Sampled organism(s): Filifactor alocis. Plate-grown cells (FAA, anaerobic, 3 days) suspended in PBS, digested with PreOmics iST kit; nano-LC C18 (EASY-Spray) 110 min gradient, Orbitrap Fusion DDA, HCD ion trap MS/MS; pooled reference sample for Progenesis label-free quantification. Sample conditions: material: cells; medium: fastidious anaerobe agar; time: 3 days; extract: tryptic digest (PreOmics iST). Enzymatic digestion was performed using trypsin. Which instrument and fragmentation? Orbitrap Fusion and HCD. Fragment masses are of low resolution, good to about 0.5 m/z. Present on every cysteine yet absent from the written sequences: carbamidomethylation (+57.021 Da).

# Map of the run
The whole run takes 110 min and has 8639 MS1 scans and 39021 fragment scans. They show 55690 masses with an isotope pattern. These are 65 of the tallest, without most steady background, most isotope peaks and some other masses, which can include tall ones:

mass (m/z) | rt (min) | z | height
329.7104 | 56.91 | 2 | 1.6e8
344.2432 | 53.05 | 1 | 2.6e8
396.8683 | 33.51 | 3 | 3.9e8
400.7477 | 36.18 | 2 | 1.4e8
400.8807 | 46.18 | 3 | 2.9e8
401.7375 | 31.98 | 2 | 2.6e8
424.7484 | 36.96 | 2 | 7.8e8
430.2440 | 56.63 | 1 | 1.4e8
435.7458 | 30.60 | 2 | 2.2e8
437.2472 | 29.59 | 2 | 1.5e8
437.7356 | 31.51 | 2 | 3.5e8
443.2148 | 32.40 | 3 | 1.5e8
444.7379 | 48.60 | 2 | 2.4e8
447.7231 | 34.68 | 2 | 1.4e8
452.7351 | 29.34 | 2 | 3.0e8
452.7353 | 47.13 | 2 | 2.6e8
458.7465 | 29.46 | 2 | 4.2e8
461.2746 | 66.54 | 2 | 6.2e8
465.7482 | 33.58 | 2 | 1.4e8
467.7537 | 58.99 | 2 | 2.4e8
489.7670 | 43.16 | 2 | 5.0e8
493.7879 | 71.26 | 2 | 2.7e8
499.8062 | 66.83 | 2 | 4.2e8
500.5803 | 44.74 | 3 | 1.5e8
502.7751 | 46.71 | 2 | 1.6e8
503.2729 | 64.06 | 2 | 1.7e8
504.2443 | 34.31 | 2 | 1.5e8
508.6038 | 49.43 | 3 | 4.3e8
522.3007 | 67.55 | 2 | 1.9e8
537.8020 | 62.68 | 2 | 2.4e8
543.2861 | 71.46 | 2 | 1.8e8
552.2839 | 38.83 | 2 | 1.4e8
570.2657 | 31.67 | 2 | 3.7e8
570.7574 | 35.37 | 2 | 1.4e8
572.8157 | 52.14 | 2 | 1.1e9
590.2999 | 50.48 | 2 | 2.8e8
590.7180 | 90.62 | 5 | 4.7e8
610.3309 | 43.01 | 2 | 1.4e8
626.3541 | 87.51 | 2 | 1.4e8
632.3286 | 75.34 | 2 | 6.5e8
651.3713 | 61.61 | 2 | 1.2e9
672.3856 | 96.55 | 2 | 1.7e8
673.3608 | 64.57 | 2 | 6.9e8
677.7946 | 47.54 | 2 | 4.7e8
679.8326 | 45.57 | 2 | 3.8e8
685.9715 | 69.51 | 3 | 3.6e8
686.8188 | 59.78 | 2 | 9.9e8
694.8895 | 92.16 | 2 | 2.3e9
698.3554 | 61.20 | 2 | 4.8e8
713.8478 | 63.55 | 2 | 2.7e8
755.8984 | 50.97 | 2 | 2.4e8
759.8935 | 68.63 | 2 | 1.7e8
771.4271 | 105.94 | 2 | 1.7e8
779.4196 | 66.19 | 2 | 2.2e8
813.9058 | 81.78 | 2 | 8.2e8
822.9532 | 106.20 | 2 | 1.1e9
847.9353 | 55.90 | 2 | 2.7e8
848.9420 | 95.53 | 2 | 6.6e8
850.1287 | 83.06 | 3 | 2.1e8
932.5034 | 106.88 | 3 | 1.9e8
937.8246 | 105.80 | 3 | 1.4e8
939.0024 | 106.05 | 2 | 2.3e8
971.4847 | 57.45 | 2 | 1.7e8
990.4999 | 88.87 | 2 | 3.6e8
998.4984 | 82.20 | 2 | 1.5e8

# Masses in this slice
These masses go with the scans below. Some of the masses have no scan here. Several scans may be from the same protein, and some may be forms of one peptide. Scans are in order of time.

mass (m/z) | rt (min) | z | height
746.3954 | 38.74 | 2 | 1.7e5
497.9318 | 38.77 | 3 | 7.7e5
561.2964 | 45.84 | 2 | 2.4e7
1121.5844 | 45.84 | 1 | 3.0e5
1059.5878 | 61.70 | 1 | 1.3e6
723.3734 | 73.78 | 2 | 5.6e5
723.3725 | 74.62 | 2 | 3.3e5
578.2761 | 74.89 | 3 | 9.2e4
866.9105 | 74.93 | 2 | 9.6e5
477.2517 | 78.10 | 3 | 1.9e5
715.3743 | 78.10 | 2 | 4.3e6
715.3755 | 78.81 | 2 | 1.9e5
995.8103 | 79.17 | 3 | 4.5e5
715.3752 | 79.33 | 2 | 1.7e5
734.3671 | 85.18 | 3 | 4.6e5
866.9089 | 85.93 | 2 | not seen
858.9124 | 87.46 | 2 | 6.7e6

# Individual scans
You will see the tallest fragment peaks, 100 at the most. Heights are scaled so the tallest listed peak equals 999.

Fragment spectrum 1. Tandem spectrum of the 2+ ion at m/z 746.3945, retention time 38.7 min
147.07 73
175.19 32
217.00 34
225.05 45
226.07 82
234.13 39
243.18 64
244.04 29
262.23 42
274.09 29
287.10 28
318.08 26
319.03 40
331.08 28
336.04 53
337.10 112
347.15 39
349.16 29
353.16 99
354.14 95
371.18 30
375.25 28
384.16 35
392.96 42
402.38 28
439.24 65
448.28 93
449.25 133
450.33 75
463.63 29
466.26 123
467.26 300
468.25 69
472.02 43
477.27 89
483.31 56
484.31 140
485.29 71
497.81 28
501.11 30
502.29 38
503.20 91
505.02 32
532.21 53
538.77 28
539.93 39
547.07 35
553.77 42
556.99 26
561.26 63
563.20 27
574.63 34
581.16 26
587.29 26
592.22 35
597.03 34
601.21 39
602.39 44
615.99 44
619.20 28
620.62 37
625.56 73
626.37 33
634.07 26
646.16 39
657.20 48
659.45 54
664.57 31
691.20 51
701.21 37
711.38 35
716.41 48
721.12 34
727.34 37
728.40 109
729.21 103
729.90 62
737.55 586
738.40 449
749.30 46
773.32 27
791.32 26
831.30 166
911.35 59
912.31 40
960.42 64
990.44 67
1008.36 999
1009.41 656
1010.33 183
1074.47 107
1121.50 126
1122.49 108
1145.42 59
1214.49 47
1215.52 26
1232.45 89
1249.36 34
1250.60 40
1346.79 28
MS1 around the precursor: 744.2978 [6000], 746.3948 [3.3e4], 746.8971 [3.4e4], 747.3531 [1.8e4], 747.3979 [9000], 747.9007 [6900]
Fragment ions:
ion	m/z
y1	147.07
y3	319.03
y5	477.27
y6	592.22
y9	911.35
y10	1008.36
y11	1121.50
b2	243.18
b3	371.18
b4	484.31
b5	581.16
y7-H2O(2+)	337.10
y10-H2O	990.44
b2-H2O	225.05
b2-NH3	226.07
b3-H2O	353.16
b4-H2O	466.26
b4-NH3	467.26
b5-H2O	563.20
b6-NH3	727.34
a6	716.41
a10	1074.47
precursor-H2O(2+)	737.55
b4-NH3+i	468.25
y9+i	912.31
y10+i	1009.41
y11+i	1122.49
Interpretation: QNKLPYGVDSATAK (confidence 0.99)
From: Acyl-CoA dehydrogenase, C-terminal domain protein (HMPREF0389_00744, D6GPX1)

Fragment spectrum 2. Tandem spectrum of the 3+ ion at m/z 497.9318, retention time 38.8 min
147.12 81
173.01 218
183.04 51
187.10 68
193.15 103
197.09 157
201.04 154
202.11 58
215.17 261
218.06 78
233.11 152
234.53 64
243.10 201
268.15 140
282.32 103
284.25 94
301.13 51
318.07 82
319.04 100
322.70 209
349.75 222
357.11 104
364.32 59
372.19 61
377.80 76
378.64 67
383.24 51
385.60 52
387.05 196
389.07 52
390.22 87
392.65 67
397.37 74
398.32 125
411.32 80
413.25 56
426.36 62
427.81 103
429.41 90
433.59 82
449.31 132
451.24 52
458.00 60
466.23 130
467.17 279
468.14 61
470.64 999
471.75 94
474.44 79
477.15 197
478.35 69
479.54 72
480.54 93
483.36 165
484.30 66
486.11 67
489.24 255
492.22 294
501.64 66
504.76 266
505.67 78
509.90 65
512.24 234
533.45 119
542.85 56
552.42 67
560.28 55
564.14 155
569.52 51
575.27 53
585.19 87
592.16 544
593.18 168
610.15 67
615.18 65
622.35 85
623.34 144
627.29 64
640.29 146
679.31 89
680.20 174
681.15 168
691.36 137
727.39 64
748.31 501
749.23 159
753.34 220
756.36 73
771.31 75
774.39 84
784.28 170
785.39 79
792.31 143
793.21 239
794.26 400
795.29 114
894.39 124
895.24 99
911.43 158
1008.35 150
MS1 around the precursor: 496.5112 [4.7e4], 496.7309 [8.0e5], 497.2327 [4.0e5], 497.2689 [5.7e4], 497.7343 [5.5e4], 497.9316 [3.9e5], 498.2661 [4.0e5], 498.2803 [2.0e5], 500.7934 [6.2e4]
Same neutral mass as scan 1, in a different charge state and at about the same time. The peaks in common include that scan's b2, y1, y3, y5, y6, y9 and y10.
Fragment ions:
ion	m/z
y1	147.12
y2	218.06
y3	319.04
y4	390.22
y5	477.15
y6	592.16
y7	691.36
y8	748.31
y9	911.43
y10	1008.35
y10(2+)	504.76
b2	243.10
y2-NH3	201.04
y3-H2O	301.13
y4-H2O	372.19
y9-NH3	894.39
b4-H2O	466.23
b4-NH3	467.17
b6-NH3	727.39
b4-NH3+i	468.14
y6+i	593.18
y8+i	749.23
Interpretation: QNKLPYGVDSATAK (confidence 0.99)
From: Acyl-CoA dehydrogenase, C-terminal domain protein (HMPREF0389_00744, D6GPX1)

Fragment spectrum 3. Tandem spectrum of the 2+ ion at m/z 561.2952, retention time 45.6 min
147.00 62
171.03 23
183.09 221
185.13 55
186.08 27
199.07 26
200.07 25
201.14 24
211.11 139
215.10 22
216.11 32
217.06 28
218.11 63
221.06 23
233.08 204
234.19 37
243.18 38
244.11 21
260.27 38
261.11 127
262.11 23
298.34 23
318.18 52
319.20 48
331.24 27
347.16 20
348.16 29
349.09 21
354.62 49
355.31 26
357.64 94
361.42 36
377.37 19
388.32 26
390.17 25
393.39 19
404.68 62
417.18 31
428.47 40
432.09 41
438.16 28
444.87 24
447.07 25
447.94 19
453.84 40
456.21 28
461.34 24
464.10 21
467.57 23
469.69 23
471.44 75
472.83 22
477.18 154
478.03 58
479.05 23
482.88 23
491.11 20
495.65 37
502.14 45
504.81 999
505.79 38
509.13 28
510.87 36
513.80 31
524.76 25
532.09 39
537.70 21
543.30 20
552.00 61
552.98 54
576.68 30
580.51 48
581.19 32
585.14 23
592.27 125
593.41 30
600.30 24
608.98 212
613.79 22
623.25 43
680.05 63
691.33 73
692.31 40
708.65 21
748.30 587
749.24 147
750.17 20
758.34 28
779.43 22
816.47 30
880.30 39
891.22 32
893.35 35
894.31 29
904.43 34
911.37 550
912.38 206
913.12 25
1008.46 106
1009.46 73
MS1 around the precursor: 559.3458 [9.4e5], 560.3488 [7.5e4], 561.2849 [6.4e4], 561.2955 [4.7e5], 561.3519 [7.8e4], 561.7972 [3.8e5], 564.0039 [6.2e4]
Relative to scan 2, this peptide measures about 370.20 Da lighter. The peaks in common include that scan's y4, y5, y6, y7, y8, y9, y10 and y10(2+).
Fragment ions:
ion	m/z
y1	147.00
y2	218.11
y3	319.20
y4	390.17
y5	477.18
y6	592.27
y7	691.33
y8	748.30
y9	911.37
y10	1008.46
y10(2+)	504.81
b2	211.11
b9	904.43
y9-H2O	893.35
a2	183.09
y5+i	478.03
y6+i	593.41
y7+i	692.31
y8+i	749.24
y9+i	912.38
y10+i	1009.46
Interpretation: LPYGVDSATAK (confidence 0.99)
From: Acyl-CoA dehydrogenase, C-terminal domain protein (HMPREF0389_00744, D6GPX1)

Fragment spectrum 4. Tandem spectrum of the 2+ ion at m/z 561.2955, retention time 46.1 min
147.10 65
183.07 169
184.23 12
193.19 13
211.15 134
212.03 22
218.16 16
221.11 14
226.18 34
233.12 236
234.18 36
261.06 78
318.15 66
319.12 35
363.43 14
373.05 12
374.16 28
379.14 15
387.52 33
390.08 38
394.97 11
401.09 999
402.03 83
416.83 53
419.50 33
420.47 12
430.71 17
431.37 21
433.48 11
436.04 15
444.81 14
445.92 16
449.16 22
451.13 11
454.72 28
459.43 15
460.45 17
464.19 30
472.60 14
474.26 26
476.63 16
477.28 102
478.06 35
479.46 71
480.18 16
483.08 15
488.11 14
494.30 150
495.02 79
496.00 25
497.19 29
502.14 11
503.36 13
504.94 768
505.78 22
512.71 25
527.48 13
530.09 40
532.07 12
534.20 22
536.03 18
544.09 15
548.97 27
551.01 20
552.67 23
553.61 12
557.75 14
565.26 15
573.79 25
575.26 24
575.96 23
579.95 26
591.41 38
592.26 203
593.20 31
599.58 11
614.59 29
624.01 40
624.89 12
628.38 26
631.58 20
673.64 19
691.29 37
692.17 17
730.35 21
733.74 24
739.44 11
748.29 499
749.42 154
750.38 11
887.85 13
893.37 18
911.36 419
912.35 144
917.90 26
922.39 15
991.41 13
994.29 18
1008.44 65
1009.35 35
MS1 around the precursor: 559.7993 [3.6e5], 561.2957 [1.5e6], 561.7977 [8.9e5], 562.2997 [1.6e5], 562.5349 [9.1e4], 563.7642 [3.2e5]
Same precursor as scan 3 and at about the same time. Shared peaks include that scan's y4, y5, y6, y7, y8, y9, y10 and y10(2+).
Fragment ions:
ion	m/z
y1	147.10
y3	319.12
y4	390.08
y5	477.28
y6	592.26
y7	691.29
y8	748.29
y9	911.36
y10	1008.44
y10(2+)	504.94
b2	211.15
b3	374.16
y6-NH3	575.26
y8-H2O	730.35
a2	183.07
y6+i	593.20
y7+i	692.17
y8+i	749.42
y9+i	912.35
y10+i	1009.35
Interpretation: LPYGVDSATAK (confidence 0.99)
From: Acyl-CoA dehydrogenase, C-terminal domain protein (HMPREF0389_00744, D6GPX1)

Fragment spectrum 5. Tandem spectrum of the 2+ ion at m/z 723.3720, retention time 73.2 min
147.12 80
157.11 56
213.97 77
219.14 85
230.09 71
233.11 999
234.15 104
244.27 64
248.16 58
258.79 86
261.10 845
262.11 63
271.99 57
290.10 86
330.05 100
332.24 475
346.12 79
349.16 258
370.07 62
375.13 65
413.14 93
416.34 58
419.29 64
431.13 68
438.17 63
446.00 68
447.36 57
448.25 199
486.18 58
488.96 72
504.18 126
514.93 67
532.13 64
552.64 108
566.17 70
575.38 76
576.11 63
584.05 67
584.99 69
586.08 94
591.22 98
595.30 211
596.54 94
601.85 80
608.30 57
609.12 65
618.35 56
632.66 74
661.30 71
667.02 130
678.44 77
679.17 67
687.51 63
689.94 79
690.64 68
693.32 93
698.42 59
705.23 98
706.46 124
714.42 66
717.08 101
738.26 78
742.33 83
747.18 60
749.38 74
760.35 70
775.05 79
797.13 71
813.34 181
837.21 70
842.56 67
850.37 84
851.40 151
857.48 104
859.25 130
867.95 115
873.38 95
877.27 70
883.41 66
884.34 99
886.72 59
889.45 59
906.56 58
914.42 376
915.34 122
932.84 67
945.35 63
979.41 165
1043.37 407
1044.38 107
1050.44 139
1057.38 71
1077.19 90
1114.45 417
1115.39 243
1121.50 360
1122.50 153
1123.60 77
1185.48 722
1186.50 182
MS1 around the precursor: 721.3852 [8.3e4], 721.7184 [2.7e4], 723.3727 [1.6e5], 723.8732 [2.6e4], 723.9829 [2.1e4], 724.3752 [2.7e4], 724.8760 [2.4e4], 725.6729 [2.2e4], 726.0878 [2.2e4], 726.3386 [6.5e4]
Fragment ions:
ion	m/z
y1	147.12
y2	248.16
y3	349.16
y4	448.25
y5	595.30
y6	742.33
y7	813.34
y8	914.42
y9	1043.37
y10	1114.45
y11	1185.48
y12(2+)	667.02
b2	261.10
b3	332.24
b5	532.13
b8	851.40
y2-H2O	230.09
a2	233.11
a4	375.13
a5	504.18
precursor-H2O(2+)	714.42
y8+i	915.34
y9+i	1044.38
y10+i	1115.39
y11+i	1186.50
Interpretation: LFAAETAM[Oxidation]FVTTK (confidence 0.99)
From: Acyl-CoA dehydrogenase, C-terminal domain protein (HMPREF0389_00744, D6GPX1)

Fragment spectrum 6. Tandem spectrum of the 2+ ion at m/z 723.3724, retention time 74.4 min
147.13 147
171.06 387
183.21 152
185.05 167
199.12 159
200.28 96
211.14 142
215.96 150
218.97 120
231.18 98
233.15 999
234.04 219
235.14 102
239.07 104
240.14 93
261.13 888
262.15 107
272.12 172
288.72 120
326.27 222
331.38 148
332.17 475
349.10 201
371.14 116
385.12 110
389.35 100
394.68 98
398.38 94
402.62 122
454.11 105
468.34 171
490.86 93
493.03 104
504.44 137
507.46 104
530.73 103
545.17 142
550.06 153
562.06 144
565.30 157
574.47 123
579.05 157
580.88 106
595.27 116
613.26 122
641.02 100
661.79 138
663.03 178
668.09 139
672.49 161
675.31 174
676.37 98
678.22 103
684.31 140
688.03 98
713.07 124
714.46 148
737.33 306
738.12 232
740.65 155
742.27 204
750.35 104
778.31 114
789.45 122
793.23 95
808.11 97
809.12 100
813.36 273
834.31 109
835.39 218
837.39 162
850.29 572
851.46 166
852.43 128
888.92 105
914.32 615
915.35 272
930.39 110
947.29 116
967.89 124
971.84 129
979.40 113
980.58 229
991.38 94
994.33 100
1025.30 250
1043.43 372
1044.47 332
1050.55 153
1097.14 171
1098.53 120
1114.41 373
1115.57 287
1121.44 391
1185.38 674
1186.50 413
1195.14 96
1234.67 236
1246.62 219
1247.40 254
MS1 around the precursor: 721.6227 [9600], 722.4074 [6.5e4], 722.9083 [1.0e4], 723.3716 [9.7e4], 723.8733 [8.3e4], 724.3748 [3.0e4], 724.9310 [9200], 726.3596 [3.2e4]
The same precursor as scan 5. The peaks in common include that scan's y3, y5, y6, y7, y8, y9, y10 and y11.
Fragment ions:
ion	m/z
y1	147.13
y3	349.10
y5	595.27
y6	742.27
y7	813.36
y8	914.32
y9	1043.43
y10	1114.41
y11	1185.38
b2	261.13
b3	332.17
b4-H2O	385.12
a2	233.15
precursor-H2O(2+)	714.46
y8+i	915.35
y10+i	1115.57
y11+i	1186.50
Interpretation: LFAAETAM[Oxidation]FVTTK (confidence 0.99)
From: Acyl-CoA dehydrogenase, C-terminal domain protein (HMPREF0389_00744, D6GPX1)

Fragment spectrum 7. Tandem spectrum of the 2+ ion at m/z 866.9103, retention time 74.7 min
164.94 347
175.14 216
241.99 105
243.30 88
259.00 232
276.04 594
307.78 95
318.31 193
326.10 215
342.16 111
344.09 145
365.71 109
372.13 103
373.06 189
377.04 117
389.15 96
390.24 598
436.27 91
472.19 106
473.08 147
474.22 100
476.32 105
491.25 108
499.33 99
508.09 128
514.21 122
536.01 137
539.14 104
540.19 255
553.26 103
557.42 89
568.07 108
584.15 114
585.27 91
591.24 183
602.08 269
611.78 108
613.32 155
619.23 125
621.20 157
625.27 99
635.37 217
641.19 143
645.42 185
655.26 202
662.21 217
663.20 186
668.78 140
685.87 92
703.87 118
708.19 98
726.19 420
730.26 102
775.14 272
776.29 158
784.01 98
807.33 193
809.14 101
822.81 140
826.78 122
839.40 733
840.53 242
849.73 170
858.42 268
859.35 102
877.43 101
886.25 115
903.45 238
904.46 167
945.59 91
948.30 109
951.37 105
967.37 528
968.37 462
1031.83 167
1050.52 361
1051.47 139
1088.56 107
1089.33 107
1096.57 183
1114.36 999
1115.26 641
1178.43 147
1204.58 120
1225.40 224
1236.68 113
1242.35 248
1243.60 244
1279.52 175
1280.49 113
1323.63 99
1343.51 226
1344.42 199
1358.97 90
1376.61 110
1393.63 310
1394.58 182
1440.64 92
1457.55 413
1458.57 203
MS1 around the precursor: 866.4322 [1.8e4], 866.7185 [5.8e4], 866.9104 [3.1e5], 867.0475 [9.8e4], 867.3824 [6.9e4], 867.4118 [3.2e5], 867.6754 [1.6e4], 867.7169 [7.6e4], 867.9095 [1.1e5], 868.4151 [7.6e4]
Fragment ions:
ion	m/z
y1	175.14
y4	540.19
y5	655.26
y6	726.19
y7	839.40
y8	967.37
y9	1114.36
y10	1242.35
y11	1343.51
y12	1457.55
b2	276.04
b3	390.24
b4	491.25
b5	619.23
y6-H2O	708.19
b2-NH3	259.00
b3-H2O	372.13
b3-NH3	373.06
b4-H2O	473.08
b5-NH3	602.08
a5	591.24
y7+i	840.53
y9+i	1115.26
y11+i	1344.42
y12+i	1458.57
Interpretation: FQNTQFQLADM[Oxidation]FAR (confidence 0.99)
From: Acyl-CoA dehydrogenase, C-terminal domain protein (HMPREF0389_00744, D6GPX1)

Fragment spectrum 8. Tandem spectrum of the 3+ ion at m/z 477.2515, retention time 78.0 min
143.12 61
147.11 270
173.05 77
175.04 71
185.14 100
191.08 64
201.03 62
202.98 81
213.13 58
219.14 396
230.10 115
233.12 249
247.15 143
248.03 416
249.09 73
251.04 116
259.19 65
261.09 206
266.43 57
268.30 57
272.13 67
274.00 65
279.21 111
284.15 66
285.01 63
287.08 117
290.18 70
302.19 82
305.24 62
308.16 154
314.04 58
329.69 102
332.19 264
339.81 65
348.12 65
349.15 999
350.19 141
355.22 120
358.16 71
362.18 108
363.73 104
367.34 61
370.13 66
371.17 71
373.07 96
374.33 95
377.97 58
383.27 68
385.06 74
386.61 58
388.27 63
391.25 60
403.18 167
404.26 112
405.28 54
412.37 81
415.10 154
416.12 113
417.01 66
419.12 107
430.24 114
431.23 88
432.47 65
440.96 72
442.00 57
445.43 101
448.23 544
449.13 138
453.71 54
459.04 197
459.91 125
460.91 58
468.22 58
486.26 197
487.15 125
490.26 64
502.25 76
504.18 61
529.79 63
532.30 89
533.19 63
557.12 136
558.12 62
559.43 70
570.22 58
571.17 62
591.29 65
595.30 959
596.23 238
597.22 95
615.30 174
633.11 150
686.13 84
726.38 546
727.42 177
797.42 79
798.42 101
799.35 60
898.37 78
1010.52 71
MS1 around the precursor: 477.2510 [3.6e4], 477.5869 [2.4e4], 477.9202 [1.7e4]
Against scan 5, the neutral mass is about 16.00 Da lighter. The peaks in common include scan 5's b2, b3, y1, y2, y3, y4 and y5. Shifted by that mass: scan 5's y6 to 726.38, y7 to 797.42, y8 to 898.37.
Fragment ions:
ion	m/z
y1	147.11
y2	248.03
y3	349.15
y4	448.23
y5	595.30
y6	726.38
y6(2+)	363.73
y7	797.42
y8	898.37
b2	261.09
b3	332.19
b4	403.18
y2-H2O	230.10
y4-H2O	430.24
b6-H2O	615.30
b6-H2O(2+)	308.16
a2	233.12
b5 or b10-H2O(2+)	532.30
y3+i	350.19
y4+i	449.13
y5+i	596.23
y6+i	727.42
Interpretation: LFAAETAMFVTTK (confidence 0.99)
From: Acyl-CoA dehydrogenase, C-terminal domain protein (HMPREF0389_00744, D6GPX1)

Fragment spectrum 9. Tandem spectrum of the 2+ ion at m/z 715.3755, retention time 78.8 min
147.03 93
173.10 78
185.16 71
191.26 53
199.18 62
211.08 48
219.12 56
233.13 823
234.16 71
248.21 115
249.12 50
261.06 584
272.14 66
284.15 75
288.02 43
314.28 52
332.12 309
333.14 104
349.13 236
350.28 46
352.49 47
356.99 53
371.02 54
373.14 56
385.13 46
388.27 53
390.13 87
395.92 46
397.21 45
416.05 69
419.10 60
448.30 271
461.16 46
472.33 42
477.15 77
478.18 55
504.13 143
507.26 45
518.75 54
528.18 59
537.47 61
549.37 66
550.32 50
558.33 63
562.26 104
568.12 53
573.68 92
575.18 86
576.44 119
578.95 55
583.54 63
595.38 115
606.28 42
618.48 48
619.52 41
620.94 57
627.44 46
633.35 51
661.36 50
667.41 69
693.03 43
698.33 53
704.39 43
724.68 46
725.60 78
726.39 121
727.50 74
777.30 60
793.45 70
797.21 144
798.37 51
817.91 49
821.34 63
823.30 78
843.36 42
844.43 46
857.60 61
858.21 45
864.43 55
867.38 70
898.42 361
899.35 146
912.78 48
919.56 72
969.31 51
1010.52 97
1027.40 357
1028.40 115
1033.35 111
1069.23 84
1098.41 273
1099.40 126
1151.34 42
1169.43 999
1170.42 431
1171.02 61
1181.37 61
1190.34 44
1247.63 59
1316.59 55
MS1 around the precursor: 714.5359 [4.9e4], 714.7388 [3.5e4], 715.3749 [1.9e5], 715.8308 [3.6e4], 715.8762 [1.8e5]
Same neutral mass as scan 8, at another charge. Recurring here: that scan's y1, y2, y3, y4, y5, y6, y7 and y8.
Fragment ions:
ion	m/z
y1	147.03
y2	248.21
y3	349.13
y4	448.30
y5	595.38
y6	726.39
y7	797.21
y8	898.42
y9	1027.40
y10	1098.41
y11	1169.43
y12	1316.59
b2	261.06
b3	332.12
b6	633.35
b7	704.39
y7-H2O(2+)	390.13
y9-NH3	1010.52
y11-H2O(2+)	576.44
b4-H2O	385.13
a2	233.13
a5	504.13
y3+i	350.28
y6+i	727.50
y7+i	798.37
y8+i	899.35
y9+i	1028.40
y10+i	1099.40
y11+i	1170.42
Interpretation: LFAAETAMFVTTK (confidence 0.99)
From: Acyl-CoA dehydrogenase, C-terminal domain protein (HMPREF0389_00744, D6GPX1)

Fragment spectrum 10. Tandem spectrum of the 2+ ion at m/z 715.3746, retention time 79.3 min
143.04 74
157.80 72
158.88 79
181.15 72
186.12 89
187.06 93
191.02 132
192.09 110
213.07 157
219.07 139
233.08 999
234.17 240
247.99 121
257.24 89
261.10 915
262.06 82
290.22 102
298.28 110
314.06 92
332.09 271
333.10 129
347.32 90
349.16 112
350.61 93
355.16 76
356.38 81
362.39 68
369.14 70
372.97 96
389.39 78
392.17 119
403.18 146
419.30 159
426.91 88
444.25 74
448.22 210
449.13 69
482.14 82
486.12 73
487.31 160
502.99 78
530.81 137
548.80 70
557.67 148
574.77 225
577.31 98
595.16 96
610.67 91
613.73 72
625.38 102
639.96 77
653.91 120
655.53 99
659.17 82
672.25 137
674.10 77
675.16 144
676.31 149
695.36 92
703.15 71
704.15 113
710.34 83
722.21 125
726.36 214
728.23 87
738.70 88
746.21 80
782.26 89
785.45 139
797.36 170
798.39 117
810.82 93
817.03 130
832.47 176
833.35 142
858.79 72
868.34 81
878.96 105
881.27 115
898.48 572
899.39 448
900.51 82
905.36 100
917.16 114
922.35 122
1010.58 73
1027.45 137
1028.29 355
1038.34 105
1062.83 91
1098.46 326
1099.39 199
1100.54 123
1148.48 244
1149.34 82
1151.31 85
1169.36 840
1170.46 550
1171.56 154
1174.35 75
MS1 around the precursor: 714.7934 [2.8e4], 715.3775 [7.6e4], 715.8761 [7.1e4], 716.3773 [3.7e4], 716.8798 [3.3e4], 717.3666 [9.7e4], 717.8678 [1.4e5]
Same precursor as scan 9 and at about the same time. Shared peaks include scan 9's y4, y5, y6, y7, y8, y9, y10 and y11.
Fragment ions:
ion	m/z
y2	247.99
y3	349.16
y4	448.22
y5	595.16
y6	726.36
y7	797.36
y8	898.48
y9	1027.45
y10	1098.46
y11	1169.36
b2	261.10
b4	403.18
y5-H2O	577.31
y9-NH3	1010.58
b3-H2O	314.06
a2	233.08
b3 or y3-NH3	332.09
y4+i	449.13
y10+i	1099.39
y11+i	1170.46
Interpretation: LFAAETAMFVTTK (confidence 0.99)
From: Acyl-CoA dehydrogenase, C-terminal domain protein (HMPREF0389_00744, D6GPX1)

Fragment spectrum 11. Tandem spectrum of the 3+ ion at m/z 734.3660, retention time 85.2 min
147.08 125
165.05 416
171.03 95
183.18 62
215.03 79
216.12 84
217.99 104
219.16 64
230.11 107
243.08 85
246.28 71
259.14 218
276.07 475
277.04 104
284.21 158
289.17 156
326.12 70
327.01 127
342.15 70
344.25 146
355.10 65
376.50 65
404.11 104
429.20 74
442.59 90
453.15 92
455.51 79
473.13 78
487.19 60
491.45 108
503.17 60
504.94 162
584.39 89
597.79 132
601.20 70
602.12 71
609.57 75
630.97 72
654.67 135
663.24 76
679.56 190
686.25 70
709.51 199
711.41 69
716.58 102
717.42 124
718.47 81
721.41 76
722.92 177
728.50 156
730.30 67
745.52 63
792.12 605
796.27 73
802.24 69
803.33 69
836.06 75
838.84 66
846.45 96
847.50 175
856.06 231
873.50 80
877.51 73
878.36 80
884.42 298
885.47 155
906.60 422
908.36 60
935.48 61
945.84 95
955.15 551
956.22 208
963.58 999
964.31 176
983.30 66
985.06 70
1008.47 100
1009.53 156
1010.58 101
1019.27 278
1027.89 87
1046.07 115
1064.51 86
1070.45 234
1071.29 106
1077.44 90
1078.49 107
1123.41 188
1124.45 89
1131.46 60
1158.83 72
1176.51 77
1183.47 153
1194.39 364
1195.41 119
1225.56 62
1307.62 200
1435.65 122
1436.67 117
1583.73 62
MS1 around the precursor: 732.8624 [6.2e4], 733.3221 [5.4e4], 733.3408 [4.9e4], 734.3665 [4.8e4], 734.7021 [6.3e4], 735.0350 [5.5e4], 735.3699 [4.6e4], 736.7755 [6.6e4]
Compared with scan 7, the neutral mass is about 468.27 Da heavier. The peaks in common include scan 7's b2. Shifted by that mass: that scan's y4 to 1008.47 (y9 here), y5 to 1123.41 (y10 here), y6 to 1194.39 (y11 here), y7 to 1307.62 (y12 here), y8 to 1435.65 (y13 here).
Fragment ions:
ion	m/z
y1	147.08
y2	217.99
y3	289.17
y4	404.11
y5	503.17
y7	730.30
y8	877.51
y9	1008.47
y9(2+)	504.94
y10	1123.41
y11	1194.39
y11(2+)	597.79
y12	1307.62
y13	1435.65
y14(2+)	792.12
y15(2+)	856.06
y16(2+)	906.60
y17(2+)	963.58
b2	276.07
b9	1078.49
y13-H2O(2+)	709.51
b2-NH3	259.14
b4-H2O	473.13
b5-H2O	601.20
b5-NH3	602.12
b18(2+) or y18(2+)	1027.89
precursor-H2O(3+)	728.50
y10+i	1124.45
y11+i	1195.41
y13+i	1436.67
Interpretation: FQNTQFQLADMFARVDAAK (confidence 0.99)
From: Acyl-CoA dehydrogenase, C-terminal domain protein (HMPREF0389_00744, D6GPX1)

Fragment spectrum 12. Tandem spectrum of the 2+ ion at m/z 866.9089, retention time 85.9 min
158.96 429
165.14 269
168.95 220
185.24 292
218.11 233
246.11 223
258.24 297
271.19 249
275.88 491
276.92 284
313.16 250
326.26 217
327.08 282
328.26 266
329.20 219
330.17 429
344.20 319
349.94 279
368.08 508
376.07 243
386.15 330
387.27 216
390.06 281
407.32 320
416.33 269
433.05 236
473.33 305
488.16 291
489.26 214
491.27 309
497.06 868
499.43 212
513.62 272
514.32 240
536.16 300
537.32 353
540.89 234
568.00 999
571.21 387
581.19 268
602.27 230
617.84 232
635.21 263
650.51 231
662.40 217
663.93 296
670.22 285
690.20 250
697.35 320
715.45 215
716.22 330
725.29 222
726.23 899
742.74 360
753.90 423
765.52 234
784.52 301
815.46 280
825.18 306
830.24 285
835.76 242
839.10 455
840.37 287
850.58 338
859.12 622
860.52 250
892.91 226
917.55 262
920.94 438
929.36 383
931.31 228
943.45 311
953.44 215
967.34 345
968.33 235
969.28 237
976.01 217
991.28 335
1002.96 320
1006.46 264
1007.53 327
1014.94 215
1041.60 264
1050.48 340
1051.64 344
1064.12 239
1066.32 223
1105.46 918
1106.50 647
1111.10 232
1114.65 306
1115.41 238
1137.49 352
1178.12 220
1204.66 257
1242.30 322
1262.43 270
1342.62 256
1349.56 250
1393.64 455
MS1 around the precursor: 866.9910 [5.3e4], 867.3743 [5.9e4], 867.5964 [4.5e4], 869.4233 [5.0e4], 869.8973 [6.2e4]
The same precursor as scan 7, but 11 min later. Recurring here: scan 7's b2, b3, b4, y6, y7, y8, y9 and y10.
Fragment ions:
ion	m/z
y2	246.11
y6	726.23
y7	839.10
y8	967.34
y9	1114.65
y10	1242.30
b2	275.88
b3	390.06
b4	491.27
b8	1007.53
y3-NH3	376.07
y8+i	968.33
Interpretation: FQNTQFQLADM[Oxidation]FAR (confidence 0.90)
From: Acyl-CoA dehydrogenase, C-terminal domain protein (HMPREF0389_00744, D6GPX1)

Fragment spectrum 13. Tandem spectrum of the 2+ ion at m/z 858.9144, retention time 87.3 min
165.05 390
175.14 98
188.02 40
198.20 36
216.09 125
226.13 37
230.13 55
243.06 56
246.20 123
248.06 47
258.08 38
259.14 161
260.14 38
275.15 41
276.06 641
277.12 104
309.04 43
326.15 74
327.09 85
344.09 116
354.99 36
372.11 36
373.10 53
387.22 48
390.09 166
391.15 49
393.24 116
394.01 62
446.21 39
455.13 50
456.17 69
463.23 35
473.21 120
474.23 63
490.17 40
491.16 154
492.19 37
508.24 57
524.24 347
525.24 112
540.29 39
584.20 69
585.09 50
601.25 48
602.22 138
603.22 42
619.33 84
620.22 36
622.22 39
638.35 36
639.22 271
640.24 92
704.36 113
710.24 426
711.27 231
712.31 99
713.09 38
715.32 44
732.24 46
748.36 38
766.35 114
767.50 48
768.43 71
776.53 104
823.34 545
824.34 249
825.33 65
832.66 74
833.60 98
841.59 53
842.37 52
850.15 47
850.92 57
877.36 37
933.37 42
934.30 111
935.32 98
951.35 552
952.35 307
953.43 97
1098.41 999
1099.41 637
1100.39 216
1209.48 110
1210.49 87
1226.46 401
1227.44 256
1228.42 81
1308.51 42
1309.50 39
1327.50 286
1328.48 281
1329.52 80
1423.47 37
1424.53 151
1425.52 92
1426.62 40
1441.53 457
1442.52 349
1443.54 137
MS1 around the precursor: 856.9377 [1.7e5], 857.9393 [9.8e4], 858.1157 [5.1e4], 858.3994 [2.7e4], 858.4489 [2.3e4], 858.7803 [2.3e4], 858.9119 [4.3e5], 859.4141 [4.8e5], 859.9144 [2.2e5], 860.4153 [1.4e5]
Compared with scan 12, the neutral mass is about 15.99 Da lighter. Shared peaks include that scan's b2, b3, b4 and y2. Shifted by that mass: scan 12's y6 to 710.24, y7 to 823.34, y8 to 951.35, y9 to 1098.41, y10 to 1226.46.
Fragment ions:
ion	m/z
y1	175.14
y2	246.20
y3	393.24
y4	524.24
y5	639.22
y6	710.24
y7	823.34
y8	951.35
y9	1098.41
y10	1226.46
y11	1327.50
y12	1441.53
b2	276.06
b3	390.09
b4	491.16
b5	619.33
b6	766.35
y5-NH3	622.22
y8-H2O	933.37
y8-NH3	934.30
y10-NH3	1209.48
y12-NH3	1424.53
y13-H2O(2+)	776.53
b2-H2O	258.08
b2-NH3	259.14
b3-H2O	372.11
b3-NH3	373.10
b4-H2O	473.21
b5-H2O	601.25
b5-NH3	602.22
b6-H2O	748.36
b7-NH3	877.36
a2	248.06
a4	463.23
b3+i	391.15
b4+i	492.19
y4+i	525.24
b5-NH3+i	603.22
b5+i	620.22
y5+i	640.24
y6+i	711.27
b6+i	767.50
y7+i	824.34
y8+i	952.35
y9+i	1099.41
y10-NH3+i	1210.49
y10+i	1227.44
y11+i	1328.48
y12-NH3+i	1425.52
y12+i	1442.52
Interpretation: FQNTQFQLADMFAR (confidence 0.99)
From: Acyl-CoA dehydrogenase, C-terminal domain protein (HMPREF0389_00744, D6GPX1)

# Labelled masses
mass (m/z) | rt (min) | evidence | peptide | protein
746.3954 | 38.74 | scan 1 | QNKLPYGVDSATAK | Acyl-CoA dehydrogenase, C-terminal domain protein (D6GPX1)
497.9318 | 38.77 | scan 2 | QNKLPYGVDSATAK | Acyl-CoA dehydrogenase, C-terminal domain protein (D6GPX1)
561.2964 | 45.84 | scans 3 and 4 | LPYGVDSATAK | Acyl-CoA dehydrogenase, C-terminal domain protein (D6GPX1)
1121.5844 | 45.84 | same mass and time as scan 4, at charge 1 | LPYGVDSATAK | Acyl-CoA dehydrogenase, C-terminal domain protein (D6GPX1)
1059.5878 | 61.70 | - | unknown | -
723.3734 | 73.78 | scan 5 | LFAAETAM[Oxidation]FVTTK | Acyl-CoA dehydrogenase, C-terminal domain protein (D6GPX1)
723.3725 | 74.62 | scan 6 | LFAAETAM[Oxidation]FVTTK | Acyl-CoA dehydrogenase, C-terminal domain protein (D6GPX1)
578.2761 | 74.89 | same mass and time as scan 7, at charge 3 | FQNTQFQLADM[Oxidation]FAR | Acyl-CoA dehydrogenase, C-terminal domain protein (D6GPX1)
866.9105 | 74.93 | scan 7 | FQNTQFQLADM[Oxidation]FAR | Acyl-CoA dehydrogenase, C-terminal domain protein (D6GPX1)
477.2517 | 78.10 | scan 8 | LFAAETAMFVTTK | Acyl-CoA dehydrogenase, C-terminal domain protein (D6GPX1)
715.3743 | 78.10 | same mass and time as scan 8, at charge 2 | LFAAETAMFVTTK | Acyl-CoA dehydrogenase, C-terminal domain protein (D6GPX1)
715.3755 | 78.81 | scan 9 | LFAAETAMFVTTK | Acyl-CoA dehydrogenase, C-terminal domain protein (D6GPX1)
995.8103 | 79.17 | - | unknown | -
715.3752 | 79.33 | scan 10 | LFAAETAMFVTTK | Acyl-CoA dehydrogenase, C-terminal domain protein (D6GPX1)
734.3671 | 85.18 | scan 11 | FQNTQFQLADMFARVDAAK | Acyl-CoA dehydrogenase, C-terminal domain protein (D6GPX1)
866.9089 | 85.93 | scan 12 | FQNTQFQLADM[Oxidation]FAR | Acyl-CoA dehydrogenase, C-terminal domain protein (D6GPX1)
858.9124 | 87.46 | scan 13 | FQNTQFQLADMFAR | Acyl-CoA dehydrogenase, C-terminal domain protein (D6GPX1)

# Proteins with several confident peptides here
- Scans 1, 2, 3, 4, 5, 6, 7, 8, 9, 10, 11, 12 and 13: 5 peptides of Acyl-CoA dehydrogenase, C-terminal domain protein (HMPREF0389_00744, D6GPX1). These scans cover residues 278-296 and 307-333 of its 379 residues.